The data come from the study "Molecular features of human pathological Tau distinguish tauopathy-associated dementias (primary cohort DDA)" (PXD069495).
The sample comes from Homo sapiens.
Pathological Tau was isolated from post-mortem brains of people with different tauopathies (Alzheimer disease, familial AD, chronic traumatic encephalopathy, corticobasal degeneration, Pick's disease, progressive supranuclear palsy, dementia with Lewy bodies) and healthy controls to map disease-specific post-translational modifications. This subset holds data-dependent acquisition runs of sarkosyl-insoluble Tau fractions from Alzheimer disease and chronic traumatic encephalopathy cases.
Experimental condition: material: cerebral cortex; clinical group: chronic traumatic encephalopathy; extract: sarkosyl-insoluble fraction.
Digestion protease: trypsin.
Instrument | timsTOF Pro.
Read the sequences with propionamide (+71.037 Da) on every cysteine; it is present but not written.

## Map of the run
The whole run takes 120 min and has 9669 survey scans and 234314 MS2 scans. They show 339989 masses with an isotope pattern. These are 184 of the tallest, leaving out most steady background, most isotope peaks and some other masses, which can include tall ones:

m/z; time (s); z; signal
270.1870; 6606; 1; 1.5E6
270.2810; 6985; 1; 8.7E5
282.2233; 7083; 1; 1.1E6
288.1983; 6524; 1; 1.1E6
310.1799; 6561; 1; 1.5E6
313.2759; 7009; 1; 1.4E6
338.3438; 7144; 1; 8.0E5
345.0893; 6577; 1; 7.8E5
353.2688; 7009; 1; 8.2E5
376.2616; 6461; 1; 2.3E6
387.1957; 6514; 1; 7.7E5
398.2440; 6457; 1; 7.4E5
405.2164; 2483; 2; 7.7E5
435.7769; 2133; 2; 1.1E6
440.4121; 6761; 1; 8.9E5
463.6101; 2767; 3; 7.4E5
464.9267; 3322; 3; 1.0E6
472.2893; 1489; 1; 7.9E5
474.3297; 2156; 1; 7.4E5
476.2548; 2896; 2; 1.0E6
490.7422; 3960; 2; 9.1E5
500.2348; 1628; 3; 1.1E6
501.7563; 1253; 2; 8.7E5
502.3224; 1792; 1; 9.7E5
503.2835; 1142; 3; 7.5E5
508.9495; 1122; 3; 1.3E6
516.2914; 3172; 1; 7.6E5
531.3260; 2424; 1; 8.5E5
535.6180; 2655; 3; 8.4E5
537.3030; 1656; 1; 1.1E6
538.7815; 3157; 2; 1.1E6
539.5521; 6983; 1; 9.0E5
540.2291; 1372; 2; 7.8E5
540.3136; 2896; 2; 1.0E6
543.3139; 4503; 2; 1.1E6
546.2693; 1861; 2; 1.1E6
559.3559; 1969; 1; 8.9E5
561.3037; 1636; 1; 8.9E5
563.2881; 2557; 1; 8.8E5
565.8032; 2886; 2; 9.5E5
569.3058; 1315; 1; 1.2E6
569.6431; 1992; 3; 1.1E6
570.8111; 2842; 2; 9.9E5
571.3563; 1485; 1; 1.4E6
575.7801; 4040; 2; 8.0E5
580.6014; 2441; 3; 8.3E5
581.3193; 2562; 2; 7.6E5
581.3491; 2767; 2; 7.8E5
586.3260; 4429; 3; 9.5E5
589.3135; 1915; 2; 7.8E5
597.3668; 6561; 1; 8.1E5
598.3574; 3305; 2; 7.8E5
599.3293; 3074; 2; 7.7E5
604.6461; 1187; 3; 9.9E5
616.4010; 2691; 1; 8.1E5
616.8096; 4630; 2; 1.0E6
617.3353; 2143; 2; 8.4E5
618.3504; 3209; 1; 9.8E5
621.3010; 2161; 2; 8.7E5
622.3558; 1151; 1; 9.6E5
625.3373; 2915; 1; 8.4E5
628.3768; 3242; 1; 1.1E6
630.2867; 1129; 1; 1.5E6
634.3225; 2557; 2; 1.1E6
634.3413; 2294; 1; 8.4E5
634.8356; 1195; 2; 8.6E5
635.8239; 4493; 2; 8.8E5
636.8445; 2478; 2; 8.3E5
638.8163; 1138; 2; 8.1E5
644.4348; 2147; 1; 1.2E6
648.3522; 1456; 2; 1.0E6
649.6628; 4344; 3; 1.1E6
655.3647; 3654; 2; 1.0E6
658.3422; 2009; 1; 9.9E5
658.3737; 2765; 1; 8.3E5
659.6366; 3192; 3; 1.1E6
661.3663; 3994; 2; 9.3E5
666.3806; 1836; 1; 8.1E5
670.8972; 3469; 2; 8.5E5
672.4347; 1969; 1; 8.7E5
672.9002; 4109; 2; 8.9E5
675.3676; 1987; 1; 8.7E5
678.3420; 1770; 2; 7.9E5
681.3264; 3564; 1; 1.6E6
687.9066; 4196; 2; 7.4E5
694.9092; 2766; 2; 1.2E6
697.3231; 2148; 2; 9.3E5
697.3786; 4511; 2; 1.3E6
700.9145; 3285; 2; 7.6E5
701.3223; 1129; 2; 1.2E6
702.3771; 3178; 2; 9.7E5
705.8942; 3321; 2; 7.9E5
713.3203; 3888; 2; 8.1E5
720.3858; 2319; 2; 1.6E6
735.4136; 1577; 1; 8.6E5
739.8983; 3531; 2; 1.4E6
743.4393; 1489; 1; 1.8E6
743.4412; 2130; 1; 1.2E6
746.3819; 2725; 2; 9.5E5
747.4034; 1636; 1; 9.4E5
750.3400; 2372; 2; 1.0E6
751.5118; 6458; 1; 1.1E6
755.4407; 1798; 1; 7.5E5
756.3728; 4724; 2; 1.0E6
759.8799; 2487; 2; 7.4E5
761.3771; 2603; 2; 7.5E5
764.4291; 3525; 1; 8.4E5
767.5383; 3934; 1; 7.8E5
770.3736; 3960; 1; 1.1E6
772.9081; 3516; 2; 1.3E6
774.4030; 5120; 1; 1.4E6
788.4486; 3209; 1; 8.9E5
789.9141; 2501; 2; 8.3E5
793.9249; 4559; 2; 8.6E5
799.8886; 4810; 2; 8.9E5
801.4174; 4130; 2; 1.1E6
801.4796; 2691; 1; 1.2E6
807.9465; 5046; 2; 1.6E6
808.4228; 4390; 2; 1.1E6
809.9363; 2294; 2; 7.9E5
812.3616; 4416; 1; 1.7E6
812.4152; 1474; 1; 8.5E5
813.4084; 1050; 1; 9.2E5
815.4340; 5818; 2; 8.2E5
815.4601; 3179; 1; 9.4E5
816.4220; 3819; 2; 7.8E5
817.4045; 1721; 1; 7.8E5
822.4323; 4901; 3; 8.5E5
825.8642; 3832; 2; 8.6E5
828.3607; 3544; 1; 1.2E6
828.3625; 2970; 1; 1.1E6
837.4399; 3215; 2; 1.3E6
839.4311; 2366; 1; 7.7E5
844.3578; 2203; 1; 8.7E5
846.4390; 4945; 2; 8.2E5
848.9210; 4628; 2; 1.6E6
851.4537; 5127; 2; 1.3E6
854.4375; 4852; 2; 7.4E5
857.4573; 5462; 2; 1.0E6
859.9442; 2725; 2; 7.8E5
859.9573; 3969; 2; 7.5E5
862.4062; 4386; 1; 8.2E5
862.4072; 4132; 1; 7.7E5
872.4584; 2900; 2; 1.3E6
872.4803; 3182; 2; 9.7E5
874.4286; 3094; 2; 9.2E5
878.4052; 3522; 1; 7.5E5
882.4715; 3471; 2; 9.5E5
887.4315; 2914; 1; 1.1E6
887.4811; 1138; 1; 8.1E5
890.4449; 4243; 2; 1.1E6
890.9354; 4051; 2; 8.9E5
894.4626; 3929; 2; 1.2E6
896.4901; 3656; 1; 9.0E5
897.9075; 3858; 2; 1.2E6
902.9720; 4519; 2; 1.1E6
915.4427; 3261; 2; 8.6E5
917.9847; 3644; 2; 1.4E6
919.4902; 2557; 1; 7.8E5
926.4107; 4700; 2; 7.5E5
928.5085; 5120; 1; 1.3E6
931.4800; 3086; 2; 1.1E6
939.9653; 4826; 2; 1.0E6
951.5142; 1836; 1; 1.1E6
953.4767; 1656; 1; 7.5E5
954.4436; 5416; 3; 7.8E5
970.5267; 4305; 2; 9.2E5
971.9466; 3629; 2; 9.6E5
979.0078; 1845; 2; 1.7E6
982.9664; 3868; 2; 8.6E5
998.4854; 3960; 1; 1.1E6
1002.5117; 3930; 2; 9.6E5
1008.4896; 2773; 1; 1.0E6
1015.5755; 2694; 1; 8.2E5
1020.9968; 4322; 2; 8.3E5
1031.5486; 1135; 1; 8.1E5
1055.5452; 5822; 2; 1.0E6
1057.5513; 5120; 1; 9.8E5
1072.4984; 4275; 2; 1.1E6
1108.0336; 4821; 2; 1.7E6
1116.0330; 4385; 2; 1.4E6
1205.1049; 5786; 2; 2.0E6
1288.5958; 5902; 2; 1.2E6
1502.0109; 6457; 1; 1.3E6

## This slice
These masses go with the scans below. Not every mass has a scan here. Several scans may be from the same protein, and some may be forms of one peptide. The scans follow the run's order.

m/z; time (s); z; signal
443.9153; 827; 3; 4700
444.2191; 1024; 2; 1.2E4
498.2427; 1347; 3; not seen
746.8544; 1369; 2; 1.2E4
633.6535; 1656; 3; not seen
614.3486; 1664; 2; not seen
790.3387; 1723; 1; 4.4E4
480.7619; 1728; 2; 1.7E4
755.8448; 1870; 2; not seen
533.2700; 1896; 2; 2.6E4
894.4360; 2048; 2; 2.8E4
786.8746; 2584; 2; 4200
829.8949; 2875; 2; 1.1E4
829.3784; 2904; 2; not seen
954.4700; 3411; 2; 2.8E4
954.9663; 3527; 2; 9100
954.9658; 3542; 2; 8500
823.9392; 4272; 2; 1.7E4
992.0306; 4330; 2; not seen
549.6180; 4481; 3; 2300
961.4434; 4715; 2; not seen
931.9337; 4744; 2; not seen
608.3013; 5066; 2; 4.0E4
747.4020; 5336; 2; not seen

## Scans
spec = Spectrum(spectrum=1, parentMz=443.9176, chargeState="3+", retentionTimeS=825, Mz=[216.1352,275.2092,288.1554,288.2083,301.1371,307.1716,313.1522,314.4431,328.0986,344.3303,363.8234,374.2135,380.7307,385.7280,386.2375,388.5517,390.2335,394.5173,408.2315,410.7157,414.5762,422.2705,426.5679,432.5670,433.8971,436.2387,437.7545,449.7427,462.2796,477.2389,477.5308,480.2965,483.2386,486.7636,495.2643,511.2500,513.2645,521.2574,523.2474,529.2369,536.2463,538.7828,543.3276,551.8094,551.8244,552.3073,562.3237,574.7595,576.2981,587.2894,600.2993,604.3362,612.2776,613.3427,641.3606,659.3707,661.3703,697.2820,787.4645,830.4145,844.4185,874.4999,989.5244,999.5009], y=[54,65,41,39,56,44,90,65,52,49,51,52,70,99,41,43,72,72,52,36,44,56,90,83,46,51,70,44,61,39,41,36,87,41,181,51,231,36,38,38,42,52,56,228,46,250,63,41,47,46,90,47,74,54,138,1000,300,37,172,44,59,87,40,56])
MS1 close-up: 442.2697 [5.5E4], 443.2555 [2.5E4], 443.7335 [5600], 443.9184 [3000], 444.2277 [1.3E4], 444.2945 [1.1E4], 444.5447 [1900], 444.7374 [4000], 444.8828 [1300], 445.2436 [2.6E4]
Proposed sequence: NILDSKPTAN(deam)KK
Match probability: 98%
From: Coronin-1C (CORO1C, Q9ULV4)
Fragment assignments: y6 (659.3707), y10++ M+1 (552.3073), internal-PTAN(deam)K (513.2645), y10++ (551.8094), y9++ (495.2643), y7 (787.4645), y6-H2O (641.3606), y7-NH3++ (385.7280), y8 (874.4999), y3 (390.2335), y8++ (437.7545), y2 (275.2092), y5 (562.3237), y9 (989.5244)

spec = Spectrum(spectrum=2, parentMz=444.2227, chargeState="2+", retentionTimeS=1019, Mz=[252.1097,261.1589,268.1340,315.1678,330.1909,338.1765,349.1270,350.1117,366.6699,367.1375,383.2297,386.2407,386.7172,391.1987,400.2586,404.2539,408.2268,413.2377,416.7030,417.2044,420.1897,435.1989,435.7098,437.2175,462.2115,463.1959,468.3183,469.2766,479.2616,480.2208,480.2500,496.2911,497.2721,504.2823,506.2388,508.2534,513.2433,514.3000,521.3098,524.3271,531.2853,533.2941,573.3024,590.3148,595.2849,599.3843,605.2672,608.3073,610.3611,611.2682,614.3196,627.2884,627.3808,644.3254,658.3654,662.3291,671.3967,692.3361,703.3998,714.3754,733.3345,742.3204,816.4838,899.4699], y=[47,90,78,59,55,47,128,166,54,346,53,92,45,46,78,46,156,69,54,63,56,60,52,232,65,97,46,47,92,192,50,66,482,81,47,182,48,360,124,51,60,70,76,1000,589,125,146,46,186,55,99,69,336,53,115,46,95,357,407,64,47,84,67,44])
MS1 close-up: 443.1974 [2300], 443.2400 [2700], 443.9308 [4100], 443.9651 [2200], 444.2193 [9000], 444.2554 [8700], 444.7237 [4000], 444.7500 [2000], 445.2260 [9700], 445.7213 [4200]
Proposed sequence: DNHLFNK
Match probability: 95%
From: Phosphatidylinositol 5-phosphate 4-kinase type-2 beta (PIP4K2B, P78356) (or a close relative)
Fragment assignments: b3 (367.1375), b4 (480.2208), b3-NH3 (350.1117), y3 (408.2268), b3-H2O (349.1270), y4 (521.3098), y5 (658.3654), b4-NH3 (463.1959), y2 (261.1589), y4-NH3 (504.2823), b5 (627.2884), b4-H2O (462.2115), precursor-NH3++ (435.7098), y3-NH3 (391.1987)

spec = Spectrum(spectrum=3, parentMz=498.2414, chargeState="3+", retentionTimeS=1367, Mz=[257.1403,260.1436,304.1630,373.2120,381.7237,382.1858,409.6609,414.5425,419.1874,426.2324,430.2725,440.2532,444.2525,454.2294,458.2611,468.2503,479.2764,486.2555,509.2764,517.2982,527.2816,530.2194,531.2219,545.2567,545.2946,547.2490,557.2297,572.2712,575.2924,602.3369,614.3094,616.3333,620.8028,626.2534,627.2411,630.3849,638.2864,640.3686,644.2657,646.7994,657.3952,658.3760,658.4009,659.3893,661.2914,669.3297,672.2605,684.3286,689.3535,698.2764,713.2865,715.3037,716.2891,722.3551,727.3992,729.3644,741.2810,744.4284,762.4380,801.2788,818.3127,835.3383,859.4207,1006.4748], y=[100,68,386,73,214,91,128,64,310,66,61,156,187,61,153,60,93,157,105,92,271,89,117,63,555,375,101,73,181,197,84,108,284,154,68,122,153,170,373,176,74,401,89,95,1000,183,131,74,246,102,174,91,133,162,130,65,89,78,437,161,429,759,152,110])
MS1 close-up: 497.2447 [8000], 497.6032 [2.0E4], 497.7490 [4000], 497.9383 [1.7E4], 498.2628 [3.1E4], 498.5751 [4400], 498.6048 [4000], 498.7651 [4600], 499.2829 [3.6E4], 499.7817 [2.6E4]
Proposed sequence: SIKDTICNQDER
Match probability: 99%
From: Coronin-1C (CORO1C, Q9ULV4)
Fragment assignments: y5 (661.2914), y6 (835.3383), b5 (545.2946), y6-NH3 (818.3127), b6 (658.3760), y2 (304.1630), y4 (547.2490), y5-NH3 (644.2657), y3 (419.1874), b5-H2O (527.2816), y10++ (646.7994), b6-H2O (640.3686), internal-IKDT (458.2611), y10-NH3++ (638.2864), y6-NH3++ (409.6609), a6 (630.3849), a5 (517.2982), y4-NH3 (530.2194), b4-H2O (426.2324)

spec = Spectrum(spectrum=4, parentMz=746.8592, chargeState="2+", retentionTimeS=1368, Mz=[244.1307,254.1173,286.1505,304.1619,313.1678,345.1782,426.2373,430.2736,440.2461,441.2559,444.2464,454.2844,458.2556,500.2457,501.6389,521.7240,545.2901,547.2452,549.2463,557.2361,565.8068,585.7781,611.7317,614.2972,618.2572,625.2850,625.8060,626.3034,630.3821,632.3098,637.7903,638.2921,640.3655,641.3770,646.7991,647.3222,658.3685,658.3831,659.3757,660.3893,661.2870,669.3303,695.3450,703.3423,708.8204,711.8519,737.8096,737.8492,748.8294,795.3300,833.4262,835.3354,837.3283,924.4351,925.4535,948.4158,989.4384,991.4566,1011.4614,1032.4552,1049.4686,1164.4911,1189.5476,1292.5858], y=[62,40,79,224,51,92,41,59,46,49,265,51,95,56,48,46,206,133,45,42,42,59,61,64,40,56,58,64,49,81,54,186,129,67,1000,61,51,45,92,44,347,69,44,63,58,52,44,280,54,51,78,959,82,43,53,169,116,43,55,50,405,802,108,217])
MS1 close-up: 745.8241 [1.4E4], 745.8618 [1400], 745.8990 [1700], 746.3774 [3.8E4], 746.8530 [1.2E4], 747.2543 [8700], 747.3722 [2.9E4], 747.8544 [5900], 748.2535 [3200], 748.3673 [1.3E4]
The same neutral mass as scan 3, in a different charge state and at about the same time. The peaks in common include that scan's b5, b6, y2, y4, y5, y6 and y10++.
Proposed sequence: SIKDTICNQDER
Match probability: 99%
From: Coronin-1C (CORO1C, Q9ULV4)
Fragment assignments: y10++ (646.7991), y6 (835.3354), y9 (1164.4911), y8 (1049.4686), y5 (661.2870), precursor-H2O++ (737.8492), b4 (444.2464), y2 (304.1619), y10 (1292.5858), b5 (545.2901), y10-NH3++ (638.2921), y7 (948.4158), y4 (547.2452), b6-H2O (640.3655), b10 (1189.5476), internal-KDT (345.1782), y2-H2O (286.1505), y11++ (703.3423), internal-KD (244.1307), y10-H2O++ (637.7903), y8-NH3 (1032.4552), a6 (630.3821), b6 (658.3831), b4-H2O (426.2373)

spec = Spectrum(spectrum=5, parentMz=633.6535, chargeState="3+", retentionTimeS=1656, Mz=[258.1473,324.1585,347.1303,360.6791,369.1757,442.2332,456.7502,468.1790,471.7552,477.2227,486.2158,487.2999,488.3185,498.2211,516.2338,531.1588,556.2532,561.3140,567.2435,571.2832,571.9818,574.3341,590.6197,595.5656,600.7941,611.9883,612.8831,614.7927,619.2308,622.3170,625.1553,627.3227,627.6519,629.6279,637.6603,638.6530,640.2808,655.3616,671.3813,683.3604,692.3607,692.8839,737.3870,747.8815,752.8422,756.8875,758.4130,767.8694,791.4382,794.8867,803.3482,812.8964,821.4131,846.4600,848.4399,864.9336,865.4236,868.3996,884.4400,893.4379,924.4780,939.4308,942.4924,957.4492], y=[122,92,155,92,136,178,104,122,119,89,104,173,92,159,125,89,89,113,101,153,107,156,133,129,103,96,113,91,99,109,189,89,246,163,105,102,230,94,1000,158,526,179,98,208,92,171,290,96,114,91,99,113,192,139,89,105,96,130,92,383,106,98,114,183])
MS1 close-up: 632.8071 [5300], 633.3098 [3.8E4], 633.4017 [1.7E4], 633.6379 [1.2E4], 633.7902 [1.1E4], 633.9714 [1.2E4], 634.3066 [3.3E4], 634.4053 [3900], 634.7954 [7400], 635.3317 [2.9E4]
Proposed sequence: LGSEEPSKEPSSPSAQLR
Match probability: 99%
From: Rab effector MyRIP (MYRIP, Q8NFW9)
Fragment assignments: y6 (671.3813), y13++ (692.3607), y17++ (893.4379), y7 (758.4130), precursor-H2O+++ (627.6519), y14-H2O++ (747.8815), y15++ (821.4131), b9 (957.4492), internal-EPSK (442.2332), y4 (487.2999), y14++ (756.8875), b5-H2O (498.2211), y13-H2O++ (683.3604), y5 (574.3341), b11++ (571.2832), b4-H2O (369.1757), b5 (516.2338), b3 (258.1473), y9++ (471.7552), y9 (942.4924), y15-NH3++ (812.8964), y9-H2O (924.4780), y16++ (864.9336), b9-H2O (939.4308), y17-H2O++ (884.4400), b12++ (614.7927)

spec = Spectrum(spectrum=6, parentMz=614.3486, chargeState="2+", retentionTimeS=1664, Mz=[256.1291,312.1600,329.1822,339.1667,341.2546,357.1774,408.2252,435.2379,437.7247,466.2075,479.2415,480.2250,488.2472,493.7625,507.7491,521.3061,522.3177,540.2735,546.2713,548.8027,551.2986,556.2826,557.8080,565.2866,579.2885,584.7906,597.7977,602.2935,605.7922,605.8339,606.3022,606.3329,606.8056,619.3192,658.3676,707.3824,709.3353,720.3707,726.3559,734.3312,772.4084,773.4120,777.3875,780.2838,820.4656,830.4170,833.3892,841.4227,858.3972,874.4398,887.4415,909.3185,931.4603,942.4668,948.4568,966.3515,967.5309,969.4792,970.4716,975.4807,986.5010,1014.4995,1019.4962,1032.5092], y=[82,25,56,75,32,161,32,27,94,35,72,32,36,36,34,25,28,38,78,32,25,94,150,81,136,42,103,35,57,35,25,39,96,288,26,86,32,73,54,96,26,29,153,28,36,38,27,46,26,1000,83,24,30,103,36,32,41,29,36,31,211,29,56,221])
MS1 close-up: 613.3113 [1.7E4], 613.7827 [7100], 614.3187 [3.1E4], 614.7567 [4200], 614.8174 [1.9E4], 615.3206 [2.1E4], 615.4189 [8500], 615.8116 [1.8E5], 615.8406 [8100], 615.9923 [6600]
Against scan 2, the neutral mass is about 340.25 Da heavier. The peaks in common include that scan's y3, y4 and y5. Shifted by that mass: that scan's b3 to 707.3824 (b6 here), b4 to 820.4656 (b7 here), b5 to 967.5309 (b8 here).
Proposed sequence: IKVDNHLFNK
Match probability: 99%
From: Phosphatidylinositol 5-phosphate 4-kinase type-2 beta (PIP4K2B, P78356) (or a close relative)
Fragment assignments: y8 (986.5010), y9++ (557.8080), b6 (707.3824), y7 (887.4415), b8 (967.5309), precursor-NH3++ M+1 (606.3329), b7 (820.4656), y8++ (493.7625), precursor-NH3++ (605.8339), y3 (408.2252), y9-H2O++ (548.8027), b3 (341.2546), y8-NH3 (969.4792), y5 (658.3676), y6 (772.4084), y4 (521.3061)

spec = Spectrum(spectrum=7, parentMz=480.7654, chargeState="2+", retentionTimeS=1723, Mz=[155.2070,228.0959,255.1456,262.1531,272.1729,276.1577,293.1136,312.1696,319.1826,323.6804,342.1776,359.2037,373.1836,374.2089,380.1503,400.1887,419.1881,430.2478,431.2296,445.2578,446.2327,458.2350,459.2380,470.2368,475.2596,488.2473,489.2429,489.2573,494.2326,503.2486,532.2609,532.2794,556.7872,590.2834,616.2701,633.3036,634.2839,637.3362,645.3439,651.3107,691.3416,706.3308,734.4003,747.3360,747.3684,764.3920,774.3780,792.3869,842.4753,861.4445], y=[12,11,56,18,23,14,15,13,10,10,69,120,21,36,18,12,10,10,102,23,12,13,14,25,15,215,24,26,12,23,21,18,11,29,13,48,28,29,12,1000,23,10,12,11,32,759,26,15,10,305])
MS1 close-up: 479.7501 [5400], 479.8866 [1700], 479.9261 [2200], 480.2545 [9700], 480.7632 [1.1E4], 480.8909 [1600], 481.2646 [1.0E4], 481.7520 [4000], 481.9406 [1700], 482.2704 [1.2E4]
Proposed sequence: VPLYESPR
Match probability: 99%
From: DNA damage-binding protein 1 (DDB1, Q16531)
Fragment assignments: y5 (651.3107), y6 (764.3920), y7 (861.4445), y4 (488.2473), y3 (359.2037), y7++ (431.2296), y3-NH3 (342.1776), y2-NH3 (255.1456), y5-H2O (633.3036), internal-PLY (374.2089), y6-NH3 (747.3684), internal-PLYES (590.2834), y5-NH3 (634.2839), y4-H2O (470.2368), y2 (272.1729), internal-PLYE (503.2486), internal-YE (293.1136)

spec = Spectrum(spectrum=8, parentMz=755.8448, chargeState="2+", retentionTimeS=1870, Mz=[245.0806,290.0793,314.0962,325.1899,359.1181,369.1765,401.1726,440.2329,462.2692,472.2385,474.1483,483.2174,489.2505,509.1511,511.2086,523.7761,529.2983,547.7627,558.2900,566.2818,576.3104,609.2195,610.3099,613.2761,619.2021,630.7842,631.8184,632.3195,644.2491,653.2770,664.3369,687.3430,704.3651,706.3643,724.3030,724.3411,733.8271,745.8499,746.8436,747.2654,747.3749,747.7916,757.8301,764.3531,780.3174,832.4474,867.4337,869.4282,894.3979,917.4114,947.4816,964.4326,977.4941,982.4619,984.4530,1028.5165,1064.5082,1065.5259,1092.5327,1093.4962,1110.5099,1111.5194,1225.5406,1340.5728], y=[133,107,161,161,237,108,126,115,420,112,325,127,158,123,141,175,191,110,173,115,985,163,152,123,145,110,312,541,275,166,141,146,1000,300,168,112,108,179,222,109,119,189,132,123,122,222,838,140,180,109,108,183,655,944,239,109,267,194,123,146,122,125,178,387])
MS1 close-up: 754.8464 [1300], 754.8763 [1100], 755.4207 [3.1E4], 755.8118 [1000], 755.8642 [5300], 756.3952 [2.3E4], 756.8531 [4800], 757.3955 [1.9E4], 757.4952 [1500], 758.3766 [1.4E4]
Proposed sequence: GIDDQDYQNSVTR
Match probability: 99%
From: Phosphatidylinositol 5-phosphate 4-kinase type-2 beta (PIP4K2B, P78356)
Fragment assignments: y6 (704.3651), y5 (576.3104), y8 (982.4619), y7 (867.4337), y4 (462.2692), y11 (1340.5728), internal-DDQD (474.1483), b6 (644.2491), internal-DDQ (359.1181), precursor-H2O++ (746.8436), y8-H2O (964.4326), y10 (1225.5406), y5-H2O (558.2900), y6-NH3 (687.3430), y9-NH3 (1093.4962), b5-H2O (511.2086), y8-NH3++ (483.2174), b4 (401.1726), y9 M+1 (1111.5194), y10++ (613.2761), y9 (1110.5099)

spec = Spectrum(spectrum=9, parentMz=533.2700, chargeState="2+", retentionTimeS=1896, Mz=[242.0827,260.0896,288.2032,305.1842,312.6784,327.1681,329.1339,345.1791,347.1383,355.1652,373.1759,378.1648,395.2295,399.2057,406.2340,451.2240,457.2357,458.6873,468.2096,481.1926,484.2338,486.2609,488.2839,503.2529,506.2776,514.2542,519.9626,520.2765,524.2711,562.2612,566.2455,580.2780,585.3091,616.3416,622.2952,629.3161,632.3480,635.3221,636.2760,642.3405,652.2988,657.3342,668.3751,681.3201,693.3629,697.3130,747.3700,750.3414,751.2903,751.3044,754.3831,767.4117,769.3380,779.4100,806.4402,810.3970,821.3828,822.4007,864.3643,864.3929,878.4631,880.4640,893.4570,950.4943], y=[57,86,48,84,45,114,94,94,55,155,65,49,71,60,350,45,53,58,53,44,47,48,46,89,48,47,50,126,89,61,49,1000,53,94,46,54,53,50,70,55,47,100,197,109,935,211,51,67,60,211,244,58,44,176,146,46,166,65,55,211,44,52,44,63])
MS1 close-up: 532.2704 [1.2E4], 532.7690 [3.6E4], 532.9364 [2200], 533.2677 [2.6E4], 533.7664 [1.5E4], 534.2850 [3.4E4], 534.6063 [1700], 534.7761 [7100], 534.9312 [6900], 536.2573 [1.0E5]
Proposed sequence: N(deam)GSLICTASK
Match probability: 98%
From: Coronin-1C (CORO1C, Q9ULV4)
Fragment assignments: y5 (580.2780), y6 (693.3629), y4 (406.2340), b4-H2O (355.1652), y7 (806.4402), a4 (345.1791), precursor-H2O++ (524.2711), b3 (260.0896), y3 (305.1842), b4 (373.1759), y9 (950.4943), y5-H2O (562.2612), b3-H2O (242.0827), internal-CTA (347.1383), b5 (486.2609)

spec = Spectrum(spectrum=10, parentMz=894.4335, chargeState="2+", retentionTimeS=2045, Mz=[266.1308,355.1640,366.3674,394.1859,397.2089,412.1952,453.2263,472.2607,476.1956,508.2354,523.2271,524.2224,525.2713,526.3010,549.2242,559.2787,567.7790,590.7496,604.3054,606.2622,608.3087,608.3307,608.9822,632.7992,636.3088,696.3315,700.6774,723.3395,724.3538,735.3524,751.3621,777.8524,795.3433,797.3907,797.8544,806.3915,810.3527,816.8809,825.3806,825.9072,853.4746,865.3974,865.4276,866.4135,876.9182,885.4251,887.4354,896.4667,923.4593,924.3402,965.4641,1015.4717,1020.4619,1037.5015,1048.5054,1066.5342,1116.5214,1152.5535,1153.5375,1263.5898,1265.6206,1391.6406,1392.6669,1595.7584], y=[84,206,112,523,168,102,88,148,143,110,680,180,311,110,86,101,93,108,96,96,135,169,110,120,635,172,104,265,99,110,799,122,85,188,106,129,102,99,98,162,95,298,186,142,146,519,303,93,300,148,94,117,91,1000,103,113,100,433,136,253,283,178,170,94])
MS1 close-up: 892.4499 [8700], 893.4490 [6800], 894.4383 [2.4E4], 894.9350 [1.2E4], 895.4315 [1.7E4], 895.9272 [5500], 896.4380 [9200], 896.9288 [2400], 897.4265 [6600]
Proposed sequence: HGAGAEISTVNPEQYSK
Match probability: 99%
From: Phosphatidylinositol 5-phosphate 4-kinase type-2 beta (PIP4K2B, P78356) (or a close relative)
Fragment assignments: b11 (1037.5015), y6 (751.3621), b6 (523.2271), b7 (636.3088), b5 (394.1859), precursor-H2O++ (885.4251), y10 (1152.5535), y4 (525.2713), b10 (923.4593), y7 (865.3974), y11 (1265.6206), b8 (723.3395), b13 (1263.5898), internal-PEQ (355.1640), y15++ (797.3907), b14 (1391.6406), b14++ (696.3315), y3 (397.2089), y16++ (825.9072), b9-H2O (806.3915), b15++ (777.8524), y4-NH3 (508.2354), y9-NH3 (1048.5054), y13-H2O++ (724.3538), b12++ (567.7790), b11-NH3 (1020.4619), b10-H2O++ (453.2263)

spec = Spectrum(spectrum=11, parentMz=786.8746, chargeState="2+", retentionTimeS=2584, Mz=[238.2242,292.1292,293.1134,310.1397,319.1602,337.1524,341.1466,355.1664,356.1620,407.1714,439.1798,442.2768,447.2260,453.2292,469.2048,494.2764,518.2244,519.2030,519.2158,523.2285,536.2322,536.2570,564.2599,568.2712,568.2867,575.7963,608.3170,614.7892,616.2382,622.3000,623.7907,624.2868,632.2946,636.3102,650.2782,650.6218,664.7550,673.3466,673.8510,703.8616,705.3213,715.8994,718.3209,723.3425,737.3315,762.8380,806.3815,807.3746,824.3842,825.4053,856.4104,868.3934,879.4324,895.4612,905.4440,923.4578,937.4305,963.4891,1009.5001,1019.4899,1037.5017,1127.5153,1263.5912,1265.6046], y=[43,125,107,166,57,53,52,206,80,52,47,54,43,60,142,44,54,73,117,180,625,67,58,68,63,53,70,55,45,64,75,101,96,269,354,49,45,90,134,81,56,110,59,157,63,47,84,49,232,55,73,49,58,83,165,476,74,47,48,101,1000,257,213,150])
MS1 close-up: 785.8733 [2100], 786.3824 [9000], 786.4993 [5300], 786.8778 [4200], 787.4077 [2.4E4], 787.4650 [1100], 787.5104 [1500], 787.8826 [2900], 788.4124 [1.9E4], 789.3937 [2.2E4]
Relative to scan 10, the neutral mass is about 215.12 Da lighter. Shared peaks include that scan's b6, b7, b8, b10, b11 and b13. Moved by the same mass: scan 10's y6 to 536.2322 (y4 here), y7 to 650.2782 (y5 here), y10 to 937.4305 (y8 here).
Proposed sequence: HGAGAEISTVNPEQY
Match probability: 99%
From: Phosphatidylinositol 5-phosphate 4-kinase type-2 beta (PIP4K2B, P78356) (or a close relative)
Fragment assignments: b11 (1037.5017), y4 (536.2322), b10 (923.4578), y5 (650.2782), b7 (636.3102), b9 (824.3842), b13 (1263.5912), b6 (523.2285), y2 (310.1397), b10-H2O (905.4440), b8 (723.3425), internal-NPEQ (469.2048), y2-H2O (292.1292), y2-NH3 (293.1134), b13-NH3++ M+1 (624.2868), b11-H2O (1019.4899), b13++ (632.2946), b9-H2O (806.3815), a10 (895.4612), b13-NH3++ (623.7907), y8 (937.4305), y4-NH3 (519.2030), a7 (608.3170), b10-H2O++ (453.2292), b8-H2O (705.3213), y4-H2O (518.2244), internal-NPE (341.1466), a11 (1009.5001), y3 (439.1798)

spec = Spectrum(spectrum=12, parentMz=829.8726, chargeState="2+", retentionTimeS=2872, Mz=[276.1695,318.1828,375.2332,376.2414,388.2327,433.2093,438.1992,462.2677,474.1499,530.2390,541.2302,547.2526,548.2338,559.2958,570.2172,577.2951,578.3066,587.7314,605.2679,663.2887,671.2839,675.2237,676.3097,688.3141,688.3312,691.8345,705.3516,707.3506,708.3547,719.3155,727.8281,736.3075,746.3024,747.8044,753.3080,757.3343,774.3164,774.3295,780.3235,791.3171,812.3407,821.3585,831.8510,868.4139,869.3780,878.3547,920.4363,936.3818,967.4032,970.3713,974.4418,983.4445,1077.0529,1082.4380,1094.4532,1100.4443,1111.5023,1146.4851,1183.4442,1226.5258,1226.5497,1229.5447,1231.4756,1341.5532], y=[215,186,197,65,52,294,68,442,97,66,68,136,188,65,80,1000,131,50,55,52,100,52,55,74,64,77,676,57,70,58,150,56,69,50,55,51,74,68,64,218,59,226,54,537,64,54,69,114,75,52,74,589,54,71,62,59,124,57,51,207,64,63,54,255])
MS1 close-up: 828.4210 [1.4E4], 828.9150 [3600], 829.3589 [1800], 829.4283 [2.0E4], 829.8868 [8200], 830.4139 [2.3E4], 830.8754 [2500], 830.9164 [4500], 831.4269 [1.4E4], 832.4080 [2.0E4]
Proposed sequence: FGIDDQDYQN(deam)SVTR
Match probability: 99%
From: Phosphatidylinositol 5-phosphate 4-kinase type-2 beta (PIP4K2B, P78356)
Fragment assignments: y5 (577.2951), y6 (705.3516), y8 (983.4445), y7 (868.4139), y4 (462.2677), b4 (433.2093), y11 (1341.5532), precursor-NH3++ (821.3585), b7 (791.3171), y2 (276.1695), y10 (1226.5258), y3 (375.2332), b5 (548.2338), b3 (318.1828), y12++ (727.8281), y9-H2O++ (547.2526), y9 (1111.5023), b8-H2O (936.3818), y11++ (671.2839), internal-DDQD (474.1499), b9 (1082.4380), y6-NH3 (688.3312), y12-NH3++ (719.3155)

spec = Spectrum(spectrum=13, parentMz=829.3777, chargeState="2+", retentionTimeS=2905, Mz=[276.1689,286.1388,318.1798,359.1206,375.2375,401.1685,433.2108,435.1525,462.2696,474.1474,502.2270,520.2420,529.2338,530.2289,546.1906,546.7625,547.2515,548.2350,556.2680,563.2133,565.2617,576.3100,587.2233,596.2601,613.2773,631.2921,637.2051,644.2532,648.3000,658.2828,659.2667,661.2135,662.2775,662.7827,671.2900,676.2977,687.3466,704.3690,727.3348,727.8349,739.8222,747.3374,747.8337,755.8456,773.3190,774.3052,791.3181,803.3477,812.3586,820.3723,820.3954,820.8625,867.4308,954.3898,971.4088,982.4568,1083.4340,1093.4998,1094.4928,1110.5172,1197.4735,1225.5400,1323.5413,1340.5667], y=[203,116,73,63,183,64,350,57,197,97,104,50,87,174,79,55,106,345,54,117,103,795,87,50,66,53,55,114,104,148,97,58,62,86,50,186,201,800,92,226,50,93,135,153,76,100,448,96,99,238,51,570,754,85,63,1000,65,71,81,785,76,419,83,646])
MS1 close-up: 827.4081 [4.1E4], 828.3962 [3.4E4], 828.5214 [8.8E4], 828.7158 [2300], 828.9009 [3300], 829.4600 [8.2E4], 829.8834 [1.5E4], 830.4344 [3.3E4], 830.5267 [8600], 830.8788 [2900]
Relative to scan 12, this peptide measures about 0.99 Da lighter. Recurring here: scan 12's b3, b4, b5, b7, y2, y3 and y4. Moved by the same mass: that scan's y5 to 576.3100, y6 to 704.3690, y7 to 867.4308, y8 to 982.4568, y9 to 1110.5172.
Proposed sequence: FGIDDQDYQNSVTR
Match probability: 99%
From: Phosphatidylinositol 5-phosphate 4-kinase type-2 beta (PIP4K2B, P78356)
Fragment assignments: y8 (982.4568), y6 (704.3690), y5 (576.3100), y9 (1110.5172), y7 (867.4308), y11 (1340.5667), precursor-NH3++ (820.8625), b7 (791.3181), y10 (1225.5400), b4 (433.2108), b5 (548.2350), precursor-H2O++ (820.3723), y2 (276.1689), y6-NH3 (687.3466), y4 (462.2696), b6 (676.2977), y3 (375.2375), b5-H2O (530.2289), y13++ (755.8456), b6-H2O (658.2828), y13-NH3++ M+1 (747.8337), internal-GID (286.1388), y9-NH3++ (547.2515), a6 (648.3000), b7-NH3 (774.3052), internal-DDQD (474.1474), b6-NH3 (659.2667), y13-NH3++ (747.3374), y12++ (727.3348), y11-NH3++ M+1 (662.7827), b8 (954.3898), y11-NH3 (1323.5413), b7-H2O (773.3190), b3 (318.1798), y9-NH3 (1093.4998), y10++ (613.2773), internal-GIDD (401.1685), internal-DDQ (359.1206), y11-NH3++ (662.2775), y9-H2O++ (546.7625), a5 (520.2420)

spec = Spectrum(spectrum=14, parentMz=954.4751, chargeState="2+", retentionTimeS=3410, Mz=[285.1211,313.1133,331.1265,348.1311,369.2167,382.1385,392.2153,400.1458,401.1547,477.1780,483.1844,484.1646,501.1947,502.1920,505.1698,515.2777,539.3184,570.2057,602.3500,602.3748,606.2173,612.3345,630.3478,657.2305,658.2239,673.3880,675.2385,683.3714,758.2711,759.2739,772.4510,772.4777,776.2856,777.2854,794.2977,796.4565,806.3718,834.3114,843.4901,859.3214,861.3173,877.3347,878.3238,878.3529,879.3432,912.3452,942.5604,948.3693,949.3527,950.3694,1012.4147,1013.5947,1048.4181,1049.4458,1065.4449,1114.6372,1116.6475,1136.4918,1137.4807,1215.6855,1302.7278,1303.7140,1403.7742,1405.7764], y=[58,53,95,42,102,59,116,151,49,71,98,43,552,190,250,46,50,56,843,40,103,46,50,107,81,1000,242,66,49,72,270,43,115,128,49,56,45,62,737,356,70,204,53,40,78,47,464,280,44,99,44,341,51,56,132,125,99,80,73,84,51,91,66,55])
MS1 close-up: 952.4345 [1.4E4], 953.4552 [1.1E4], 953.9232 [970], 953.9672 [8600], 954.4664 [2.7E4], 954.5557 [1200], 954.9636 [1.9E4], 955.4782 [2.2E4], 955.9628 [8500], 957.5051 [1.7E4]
Proposed sequence: (ac)-SSNCTSTTAVAVAPLSASK
Match probability: 99%
From: Phosphatidylinositol 5-phosphate 4-kinase type-2 beta (PIP4K2B, P78356)
Fragment assignments: y7 (673.3880), y6 (602.3500), y9 (843.4901), y10 (942.5604), y11 (1013.5947), b9-H2O (948.3693), y8 (772.4510), b4 (505.1698), b6-H2O (675.2385), b8-H2O (877.3347), b10 (1065.4449), y12 (1114.6372), y4 (392.2153), b7-H2O (776.2856), b5 (606.2173), b3 (331.1265), y13 (1215.6855), b11 (1136.4918), a4 (477.1780), y15 (1403.7742), b3-H2O (313.1133), b8-NH3 (878.3238), y14 (1302.7278), b10-NH3 (1048.4181), b7 (794.2977), b9-NH3 (949.3527)

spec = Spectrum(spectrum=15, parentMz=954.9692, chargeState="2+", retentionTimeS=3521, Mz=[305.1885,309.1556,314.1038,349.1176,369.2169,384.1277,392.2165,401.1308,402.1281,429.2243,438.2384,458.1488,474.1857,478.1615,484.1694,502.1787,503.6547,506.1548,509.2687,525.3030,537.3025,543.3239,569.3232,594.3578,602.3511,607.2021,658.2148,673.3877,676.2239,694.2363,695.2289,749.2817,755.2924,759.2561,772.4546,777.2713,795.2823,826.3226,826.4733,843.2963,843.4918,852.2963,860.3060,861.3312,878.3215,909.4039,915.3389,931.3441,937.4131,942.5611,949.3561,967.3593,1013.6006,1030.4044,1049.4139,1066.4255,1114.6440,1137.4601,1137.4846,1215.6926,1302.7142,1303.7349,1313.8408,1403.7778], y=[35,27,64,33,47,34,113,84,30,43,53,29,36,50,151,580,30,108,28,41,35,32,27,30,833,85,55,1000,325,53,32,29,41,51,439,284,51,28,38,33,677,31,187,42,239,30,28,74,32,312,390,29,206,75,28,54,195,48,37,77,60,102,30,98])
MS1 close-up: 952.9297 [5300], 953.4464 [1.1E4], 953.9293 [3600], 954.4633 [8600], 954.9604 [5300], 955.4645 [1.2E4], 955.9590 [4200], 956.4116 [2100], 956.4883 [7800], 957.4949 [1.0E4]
Compared with scan 14, the neutral mass is about 0.99 Da heavier. The peaks in common include that scan's y8, y9, y10, y11, y12, y13, y14 and y15. Moved by the same mass: scan 14's b5 to 607.2021, b7 to 795.2823, b11 to 1137.4846.
Proposed sequence: (carb)-SSNCTSTTAVAVAPLSASK
Match probability: 85%
From: Phosphatidylinositol 5-phosphate 4-kinase type-2 beta (PIP4K2B, P78356)
Fragment assignments: y7 (673.3877), y6 (602.3511), y9 (843.4918), y8 (772.4546), b9-H2O (949.3561), b6-H2O (676.2239), y10 (942.5611), b7-H2O (777.2713), b8-H2O (878.3215), y11 (1013.6006), y12 (1114.6440), y4 (392.2165), y15 (1403.7778), b5 (607.2021), y13 (1215.6926), b3-H2O (314.1038), y14 (1302.7142), b6 (694.2363), b7 (795.2823), y9-NH3 (826.4733), b11 (1137.4846), b10-NH3 (1049.4139)

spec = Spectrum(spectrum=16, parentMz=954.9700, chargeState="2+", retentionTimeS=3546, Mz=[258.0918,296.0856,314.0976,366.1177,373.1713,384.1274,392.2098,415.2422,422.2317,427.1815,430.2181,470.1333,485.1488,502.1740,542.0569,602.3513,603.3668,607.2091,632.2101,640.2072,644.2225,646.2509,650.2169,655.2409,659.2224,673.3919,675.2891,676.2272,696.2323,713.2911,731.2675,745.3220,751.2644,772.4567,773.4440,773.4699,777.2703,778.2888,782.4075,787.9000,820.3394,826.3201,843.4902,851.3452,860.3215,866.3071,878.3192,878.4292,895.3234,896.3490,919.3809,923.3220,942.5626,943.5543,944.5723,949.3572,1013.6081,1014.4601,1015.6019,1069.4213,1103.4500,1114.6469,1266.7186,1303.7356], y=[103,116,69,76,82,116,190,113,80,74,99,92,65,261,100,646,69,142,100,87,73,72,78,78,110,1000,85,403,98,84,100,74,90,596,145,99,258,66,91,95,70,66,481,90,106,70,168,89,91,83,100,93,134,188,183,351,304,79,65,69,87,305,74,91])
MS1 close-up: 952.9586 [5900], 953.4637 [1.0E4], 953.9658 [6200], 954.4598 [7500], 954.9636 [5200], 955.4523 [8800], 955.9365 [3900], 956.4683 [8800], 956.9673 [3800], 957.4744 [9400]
The same precursor as scan 15 and at about the same time. Recurring here: that scan's y4, y6, y7, y8, y9, y10, y11 and y12.
Proposed sequence: (carb)-SSNCTSTTAVAVAPLSASK
Match probability: 85%
From: Phosphatidylinositol 5-phosphate 4-kinase type-2 beta (PIP4K2B, P78356)
Fragment assignments: y7 (673.3919), y6 (602.3513), y8 (772.4567), y9 (843.4902), b6-H2O (676.2272), b9-H2O (949.3572), y12 (1114.6469), y11 (1013.6081), b7-H2O (777.2703), y4 (392.2098), b8-H2O (878.3192), b5 (607.2091), y10 (942.5626), b8 (896.3490)

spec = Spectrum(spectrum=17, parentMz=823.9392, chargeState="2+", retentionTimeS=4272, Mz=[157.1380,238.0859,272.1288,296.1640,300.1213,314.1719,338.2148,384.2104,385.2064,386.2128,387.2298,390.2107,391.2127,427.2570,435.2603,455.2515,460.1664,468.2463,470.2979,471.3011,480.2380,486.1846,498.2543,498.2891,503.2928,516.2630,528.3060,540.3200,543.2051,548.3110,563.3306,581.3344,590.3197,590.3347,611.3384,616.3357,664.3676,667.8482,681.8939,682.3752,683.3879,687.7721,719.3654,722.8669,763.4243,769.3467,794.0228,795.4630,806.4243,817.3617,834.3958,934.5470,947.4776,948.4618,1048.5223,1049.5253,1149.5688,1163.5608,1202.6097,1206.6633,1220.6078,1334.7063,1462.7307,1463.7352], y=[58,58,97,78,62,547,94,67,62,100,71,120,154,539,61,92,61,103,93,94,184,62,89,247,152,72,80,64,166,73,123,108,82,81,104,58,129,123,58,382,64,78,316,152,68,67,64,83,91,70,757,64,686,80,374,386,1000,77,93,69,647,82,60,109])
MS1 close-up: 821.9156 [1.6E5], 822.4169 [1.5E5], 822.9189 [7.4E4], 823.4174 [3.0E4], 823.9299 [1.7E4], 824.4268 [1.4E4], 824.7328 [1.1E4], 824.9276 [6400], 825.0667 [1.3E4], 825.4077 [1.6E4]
Proposed sequence: AIELATTLDESLTNR
Match probability: 99%
From: N-alpha-acetyltransferase 15, NatA auxiliary subunit (NAA15, Q9BXJ9)
Fragment assignments: y10 (1149.5688), y7 (834.3958), y8 (947.4776), y11 (1220.6078), b3 (314.1719), b4 (427.2570), y9 M+1 (1049.5253), b7-H2O (682.3752), y9 (1048.5223), y6 (719.3654), b5 (498.2891), y4 (503.2928), y13-H2O++ (722.8669), y3 (390.2107), b6-H2O (581.3344), a5 (470.2979), y11-H2O (1202.6097), b8-H2O (795.4630), y5 (590.3197), b3-H2O (296.1640), y7-NH3 (817.3617), y13 (1462.7307)

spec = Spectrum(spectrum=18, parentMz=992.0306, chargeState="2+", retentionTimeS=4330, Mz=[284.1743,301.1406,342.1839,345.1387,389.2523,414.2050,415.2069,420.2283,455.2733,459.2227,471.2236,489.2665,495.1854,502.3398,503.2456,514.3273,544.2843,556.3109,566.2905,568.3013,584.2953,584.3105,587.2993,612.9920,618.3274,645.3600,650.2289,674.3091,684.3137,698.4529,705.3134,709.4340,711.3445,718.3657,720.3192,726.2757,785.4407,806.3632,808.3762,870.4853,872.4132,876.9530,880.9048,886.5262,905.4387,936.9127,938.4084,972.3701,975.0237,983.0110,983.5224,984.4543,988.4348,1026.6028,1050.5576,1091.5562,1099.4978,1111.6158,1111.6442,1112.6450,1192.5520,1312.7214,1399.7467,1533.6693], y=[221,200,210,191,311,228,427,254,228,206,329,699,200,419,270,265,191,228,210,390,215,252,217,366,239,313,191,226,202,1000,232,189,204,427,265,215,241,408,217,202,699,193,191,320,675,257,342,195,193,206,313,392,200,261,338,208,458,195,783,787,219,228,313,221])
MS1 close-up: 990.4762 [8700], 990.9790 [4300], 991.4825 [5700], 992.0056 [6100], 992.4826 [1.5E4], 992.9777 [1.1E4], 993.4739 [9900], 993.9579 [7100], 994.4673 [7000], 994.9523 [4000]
Proposed sequence: DGAGLGLSGGSPGASTPVLLTR
Match probability: 90%
From: FHF complex subunit HOOK-interacting protein 1B (FHIP1B, Q8N612)
Fragment assignments: y6 (698.4529), y11 M+1 (1112.6450), y11 (1111.6442), b11 (872.4132), y4 (502.3398), b6 (471.2236), y8 (886.5262), precursor-NH3++ (983.5224), y15 (1399.7467), y3 (389.2523), b7 (584.3105), y17++ (785.4407), b5 (414.2050), a7 (556.3109), y14 (1312.7214), b7-H2O (566.2905), precursor-H2O++ (983.0110), y19++ (870.4853)

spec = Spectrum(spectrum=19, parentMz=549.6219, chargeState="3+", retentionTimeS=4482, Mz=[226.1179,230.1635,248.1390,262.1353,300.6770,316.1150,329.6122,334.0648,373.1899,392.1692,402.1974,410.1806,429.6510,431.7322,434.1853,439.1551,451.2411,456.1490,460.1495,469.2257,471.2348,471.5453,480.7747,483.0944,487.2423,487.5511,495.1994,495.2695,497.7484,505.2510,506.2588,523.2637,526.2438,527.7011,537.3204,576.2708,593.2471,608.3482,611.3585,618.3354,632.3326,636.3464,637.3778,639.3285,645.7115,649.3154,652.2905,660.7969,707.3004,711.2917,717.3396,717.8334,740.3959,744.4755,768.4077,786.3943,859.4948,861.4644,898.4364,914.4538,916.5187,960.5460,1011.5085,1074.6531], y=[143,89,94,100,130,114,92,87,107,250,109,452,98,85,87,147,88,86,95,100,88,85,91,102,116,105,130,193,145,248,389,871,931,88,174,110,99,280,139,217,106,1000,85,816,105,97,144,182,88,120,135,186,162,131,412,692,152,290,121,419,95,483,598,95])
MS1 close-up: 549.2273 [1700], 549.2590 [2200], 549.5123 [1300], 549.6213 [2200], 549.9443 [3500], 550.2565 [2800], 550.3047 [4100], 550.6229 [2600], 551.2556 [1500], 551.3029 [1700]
Proposed sequence: HGNTLLPQFLGMYR
Match probability: 99%
From: Phosphatidylinositol 5-phosphate 4-kinase type-2 beta (PIP4K2B, P78356) (or a close relative)
Fragment assignments: b6 (636.3464), y4 (526.2438), b5 (523.2637), y5 (639.3285), y6 (786.3943), y8 (1011.5085), b4 (410.1806), y7 (914.4538), y8++ (506.2588), b8 (861.4644), a6 (608.3482), b4-H2O (392.1692), b5-H2O (505.2510), b6-H2O (618.3354), a5 (495.2695), y8-NH3++ (497.7484), internal-PQ (226.1179), internal-PQF (373.1899), b5++ (262.1353), y3 (469.2257)

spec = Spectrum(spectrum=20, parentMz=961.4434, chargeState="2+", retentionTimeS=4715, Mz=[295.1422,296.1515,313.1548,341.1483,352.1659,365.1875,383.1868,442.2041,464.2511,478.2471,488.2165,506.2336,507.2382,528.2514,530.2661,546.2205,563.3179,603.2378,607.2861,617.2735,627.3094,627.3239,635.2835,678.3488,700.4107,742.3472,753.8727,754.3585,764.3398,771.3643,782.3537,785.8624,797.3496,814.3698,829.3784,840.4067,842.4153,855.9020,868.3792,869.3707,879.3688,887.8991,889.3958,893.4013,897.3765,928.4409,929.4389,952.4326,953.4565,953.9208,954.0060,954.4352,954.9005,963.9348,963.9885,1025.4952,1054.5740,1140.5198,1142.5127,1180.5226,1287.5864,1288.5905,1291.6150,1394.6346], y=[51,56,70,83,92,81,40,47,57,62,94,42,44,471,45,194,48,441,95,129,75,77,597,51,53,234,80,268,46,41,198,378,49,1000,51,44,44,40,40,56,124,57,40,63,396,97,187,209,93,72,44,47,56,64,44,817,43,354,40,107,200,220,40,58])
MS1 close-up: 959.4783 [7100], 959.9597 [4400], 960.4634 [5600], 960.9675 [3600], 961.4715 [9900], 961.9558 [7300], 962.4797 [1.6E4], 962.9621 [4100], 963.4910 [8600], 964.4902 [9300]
Proposed sequence: FFGPGEFDPSVDVYAM(ox)K
Match probability: 99%
From: Phosphatidylinositol 5-phosphate 4-kinase type-2 beta (PIP4K2B, P78356)
Fragment assignments: y15++ (814.3698), y9 (1025.4952), b6 (635.2835), y4 (528.2514), b8 (897.3765), y14++ (785.8624), y10 (1140.5198), a7 (754.3585), y6 (742.3472), y11 M+1 (1288.5905), precursor-H2O++ (952.4326), y11 (1287.5864), b7 (782.3537), internal-PGEFD (546.2205), precursor-CH4SO++ (929.4389), b6-H2O (617.2735), b8-H2O (879.3688), b11 (1180.5226), y8 (928.4409), a6 (607.2861), b3 (352.1659), internal-GPGE (341.1483), y3 (365.1875), y5 (627.3239), a5 (478.2471), b13 (1394.6346), y16++ (887.8991), y4-CH4SO (464.2511), b2 (295.1422), y6-CH4SO (678.3488), y5-CH4SO (563.3179), b7-H2O (764.3398), b5 (506.2336), y16-CH4SO++ (855.9020)

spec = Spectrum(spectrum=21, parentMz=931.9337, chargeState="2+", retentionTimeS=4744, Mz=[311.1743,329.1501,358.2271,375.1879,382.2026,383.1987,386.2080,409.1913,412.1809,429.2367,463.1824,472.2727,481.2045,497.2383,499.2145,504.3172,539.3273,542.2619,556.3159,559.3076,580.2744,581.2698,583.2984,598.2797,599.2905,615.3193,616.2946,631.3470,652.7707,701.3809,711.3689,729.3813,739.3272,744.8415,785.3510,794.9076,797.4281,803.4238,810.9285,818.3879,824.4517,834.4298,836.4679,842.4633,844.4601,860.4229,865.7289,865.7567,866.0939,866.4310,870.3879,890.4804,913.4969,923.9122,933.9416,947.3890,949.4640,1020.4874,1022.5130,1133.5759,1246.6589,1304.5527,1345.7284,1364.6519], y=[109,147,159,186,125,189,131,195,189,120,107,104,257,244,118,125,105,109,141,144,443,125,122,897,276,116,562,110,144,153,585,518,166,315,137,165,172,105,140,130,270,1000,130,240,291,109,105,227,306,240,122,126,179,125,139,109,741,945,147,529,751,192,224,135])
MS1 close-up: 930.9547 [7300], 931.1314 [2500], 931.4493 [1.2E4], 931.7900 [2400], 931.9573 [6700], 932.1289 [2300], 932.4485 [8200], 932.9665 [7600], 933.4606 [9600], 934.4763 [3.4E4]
Proposed sequence: ITVN(deam)GDSSAEAEELANEI
Match probability: 45%
From: N-alpha-acetyltransferase 15, NatA auxiliary subunit (NAA15, Q9BXJ9), if the peptide is right
Fragment assignments: b13 (1304.5527), y3 (375.1879), y5 (559.3076), b4 (429.2367)

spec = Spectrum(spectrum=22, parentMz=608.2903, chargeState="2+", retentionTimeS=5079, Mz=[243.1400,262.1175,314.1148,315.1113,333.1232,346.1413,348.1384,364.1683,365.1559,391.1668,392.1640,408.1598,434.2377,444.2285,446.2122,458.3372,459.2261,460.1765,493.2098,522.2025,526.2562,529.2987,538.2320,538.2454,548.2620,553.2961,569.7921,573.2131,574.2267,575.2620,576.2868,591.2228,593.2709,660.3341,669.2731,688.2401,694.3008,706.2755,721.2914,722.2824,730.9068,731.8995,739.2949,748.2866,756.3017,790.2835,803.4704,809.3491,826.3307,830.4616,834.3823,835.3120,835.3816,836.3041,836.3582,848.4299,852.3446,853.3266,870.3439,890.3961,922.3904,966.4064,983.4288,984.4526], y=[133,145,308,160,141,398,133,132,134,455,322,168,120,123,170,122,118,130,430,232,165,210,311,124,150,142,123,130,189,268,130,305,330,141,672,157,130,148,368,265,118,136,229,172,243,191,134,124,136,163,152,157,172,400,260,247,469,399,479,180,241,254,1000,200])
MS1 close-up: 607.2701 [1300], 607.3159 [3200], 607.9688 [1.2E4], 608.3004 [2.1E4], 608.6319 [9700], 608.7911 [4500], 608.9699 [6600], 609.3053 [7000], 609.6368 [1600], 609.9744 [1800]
Proposed sequence: FNEFMSNILT
Match probability: 99%
From: Phosphatidylinositol 5-phosphate 4-kinase type-2 beta (PIP4K2B, P78356)
Fragment assignments: b8 (983.4288), b5 (669.2731), b7 (870.3439), b7-H2O (852.3446), b3 (391.1668), b7-NH3 (853.3266), b4 (538.2320), b8-NH3 (966.4064), b6 (756.3017), internal-NEFM (522.2025), y5-H2O (529.2987), internal-EFM (408.1598), internal-MSN-H2O (315.1113), b2 (262.1175), internal-MSN (333.1232), y6-H2O (660.3341)

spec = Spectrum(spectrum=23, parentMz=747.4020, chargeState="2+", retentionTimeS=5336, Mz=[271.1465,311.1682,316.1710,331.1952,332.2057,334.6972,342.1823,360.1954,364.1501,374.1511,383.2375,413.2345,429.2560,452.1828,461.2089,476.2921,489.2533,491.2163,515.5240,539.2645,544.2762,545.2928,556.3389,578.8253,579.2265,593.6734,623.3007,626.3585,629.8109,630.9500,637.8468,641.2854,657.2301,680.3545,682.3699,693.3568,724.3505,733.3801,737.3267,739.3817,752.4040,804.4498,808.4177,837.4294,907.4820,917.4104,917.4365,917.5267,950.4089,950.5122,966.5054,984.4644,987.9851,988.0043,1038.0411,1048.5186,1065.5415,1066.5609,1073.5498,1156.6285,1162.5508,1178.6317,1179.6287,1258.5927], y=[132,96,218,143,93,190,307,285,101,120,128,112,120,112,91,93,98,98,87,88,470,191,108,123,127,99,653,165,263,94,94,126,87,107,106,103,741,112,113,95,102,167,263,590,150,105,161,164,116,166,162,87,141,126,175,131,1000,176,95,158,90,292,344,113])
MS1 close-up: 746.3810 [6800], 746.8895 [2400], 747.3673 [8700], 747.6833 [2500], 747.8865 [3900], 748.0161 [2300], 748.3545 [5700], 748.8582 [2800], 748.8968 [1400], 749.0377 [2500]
Proposed sequence: MAIIDILTPYDTK
Match probability: 99%
From: Phosphatidylinositol 5-phosphate 4-kinase type-2 beta (PIP4K2B, P78356)
Fragment assignments: y9 (1065.5415), y6 (724.3505), y5 (623.3007), y7 (837.4294), b5 (544.2762), y10 M+1 (1179.6287), y10 (1178.6317), b3 (316.1710), y8 (950.5122), y9-NH3 (1048.5186), b4 (429.2560), internal-AIID (413.2345), y11-NH3++ (637.8468)

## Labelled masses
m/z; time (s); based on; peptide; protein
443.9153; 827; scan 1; NILDSKPTAN(deam)KK; CORO1C
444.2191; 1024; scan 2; DNHLFNK; PIP4K2B (or a close relative)
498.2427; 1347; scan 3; SIKDTICNQDER; CORO1C
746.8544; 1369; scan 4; SIKDTICNQDER; CORO1C
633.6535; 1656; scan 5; LGSEEPSKEPSSPSAQLR; MYRIP
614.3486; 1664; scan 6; IKVDNHLFNK; PIP4K2B (or a close relative)
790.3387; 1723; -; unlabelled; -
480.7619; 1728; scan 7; VPLYESPR; DDB1
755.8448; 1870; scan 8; GIDDQDYQNSVTR; PIP4K2B
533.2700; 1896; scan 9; N(deam)GSLICTASK; CORO1C
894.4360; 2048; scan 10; HGAGAEISTVNPEQYSK; PIP4K2B (or a close relative)
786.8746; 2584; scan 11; HGAGAEISTVNPEQY; PIP4K2B (or a close relative)
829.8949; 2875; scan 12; FGIDDQDYQN(deam)SVTR; PIP4K2B
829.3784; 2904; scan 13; FGIDDQDYQNSVTR; PIP4K2B
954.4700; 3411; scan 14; (ac)-SSNCTSTTAVAVAPLSASK; PIP4K2B
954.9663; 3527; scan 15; (carb)-SSNCTSTTAVAVAPLSASK; PIP4K2B
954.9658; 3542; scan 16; (carb)-SSNCTSTTAVAVAPLSASK; PIP4K2B
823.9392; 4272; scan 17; AIELATTLDESLTNR; NAA15
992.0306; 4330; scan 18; DGAGLGLSGGSPGASTPVLLTR; FHIP1B
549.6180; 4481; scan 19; HGNTLLPQFLGMYR; PIP4K2B (or a close relative)
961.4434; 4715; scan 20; FFGPGEFDPSVDVYAM(ox)K; PIP4K2B
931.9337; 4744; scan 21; ITVN(deam)GDSSAEAEELANEI (only a guess); NAA15, if the peptide is right
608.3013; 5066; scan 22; FNEFMSNILT; PIP4K2B
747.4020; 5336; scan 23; MAIIDILTPYDTK; PIP4K2B

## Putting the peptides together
- Scans 1, 3, 4 and 9: 3 peptides of Coronin-1C (CORO1C, Q9ULV4). These scans cover residues 185-194, 408-419 and 450-461 of its 474 residues.
- Scans 2, 6, 8, 10, 11, 12, 13, 14, 15, 16, 19, 20, 22 and 23: 11 peptides of Phosphatidylinositol 5-phosphate 4-kinase type-2 beta (PIP4K2B, P78356). These scans cover residues 2-20, 77-86, 110-123, 175-188, 336-352, 365-377, 389-405 and 407-416 of its 416 residues. 5 of the peptides could also come from a close relative.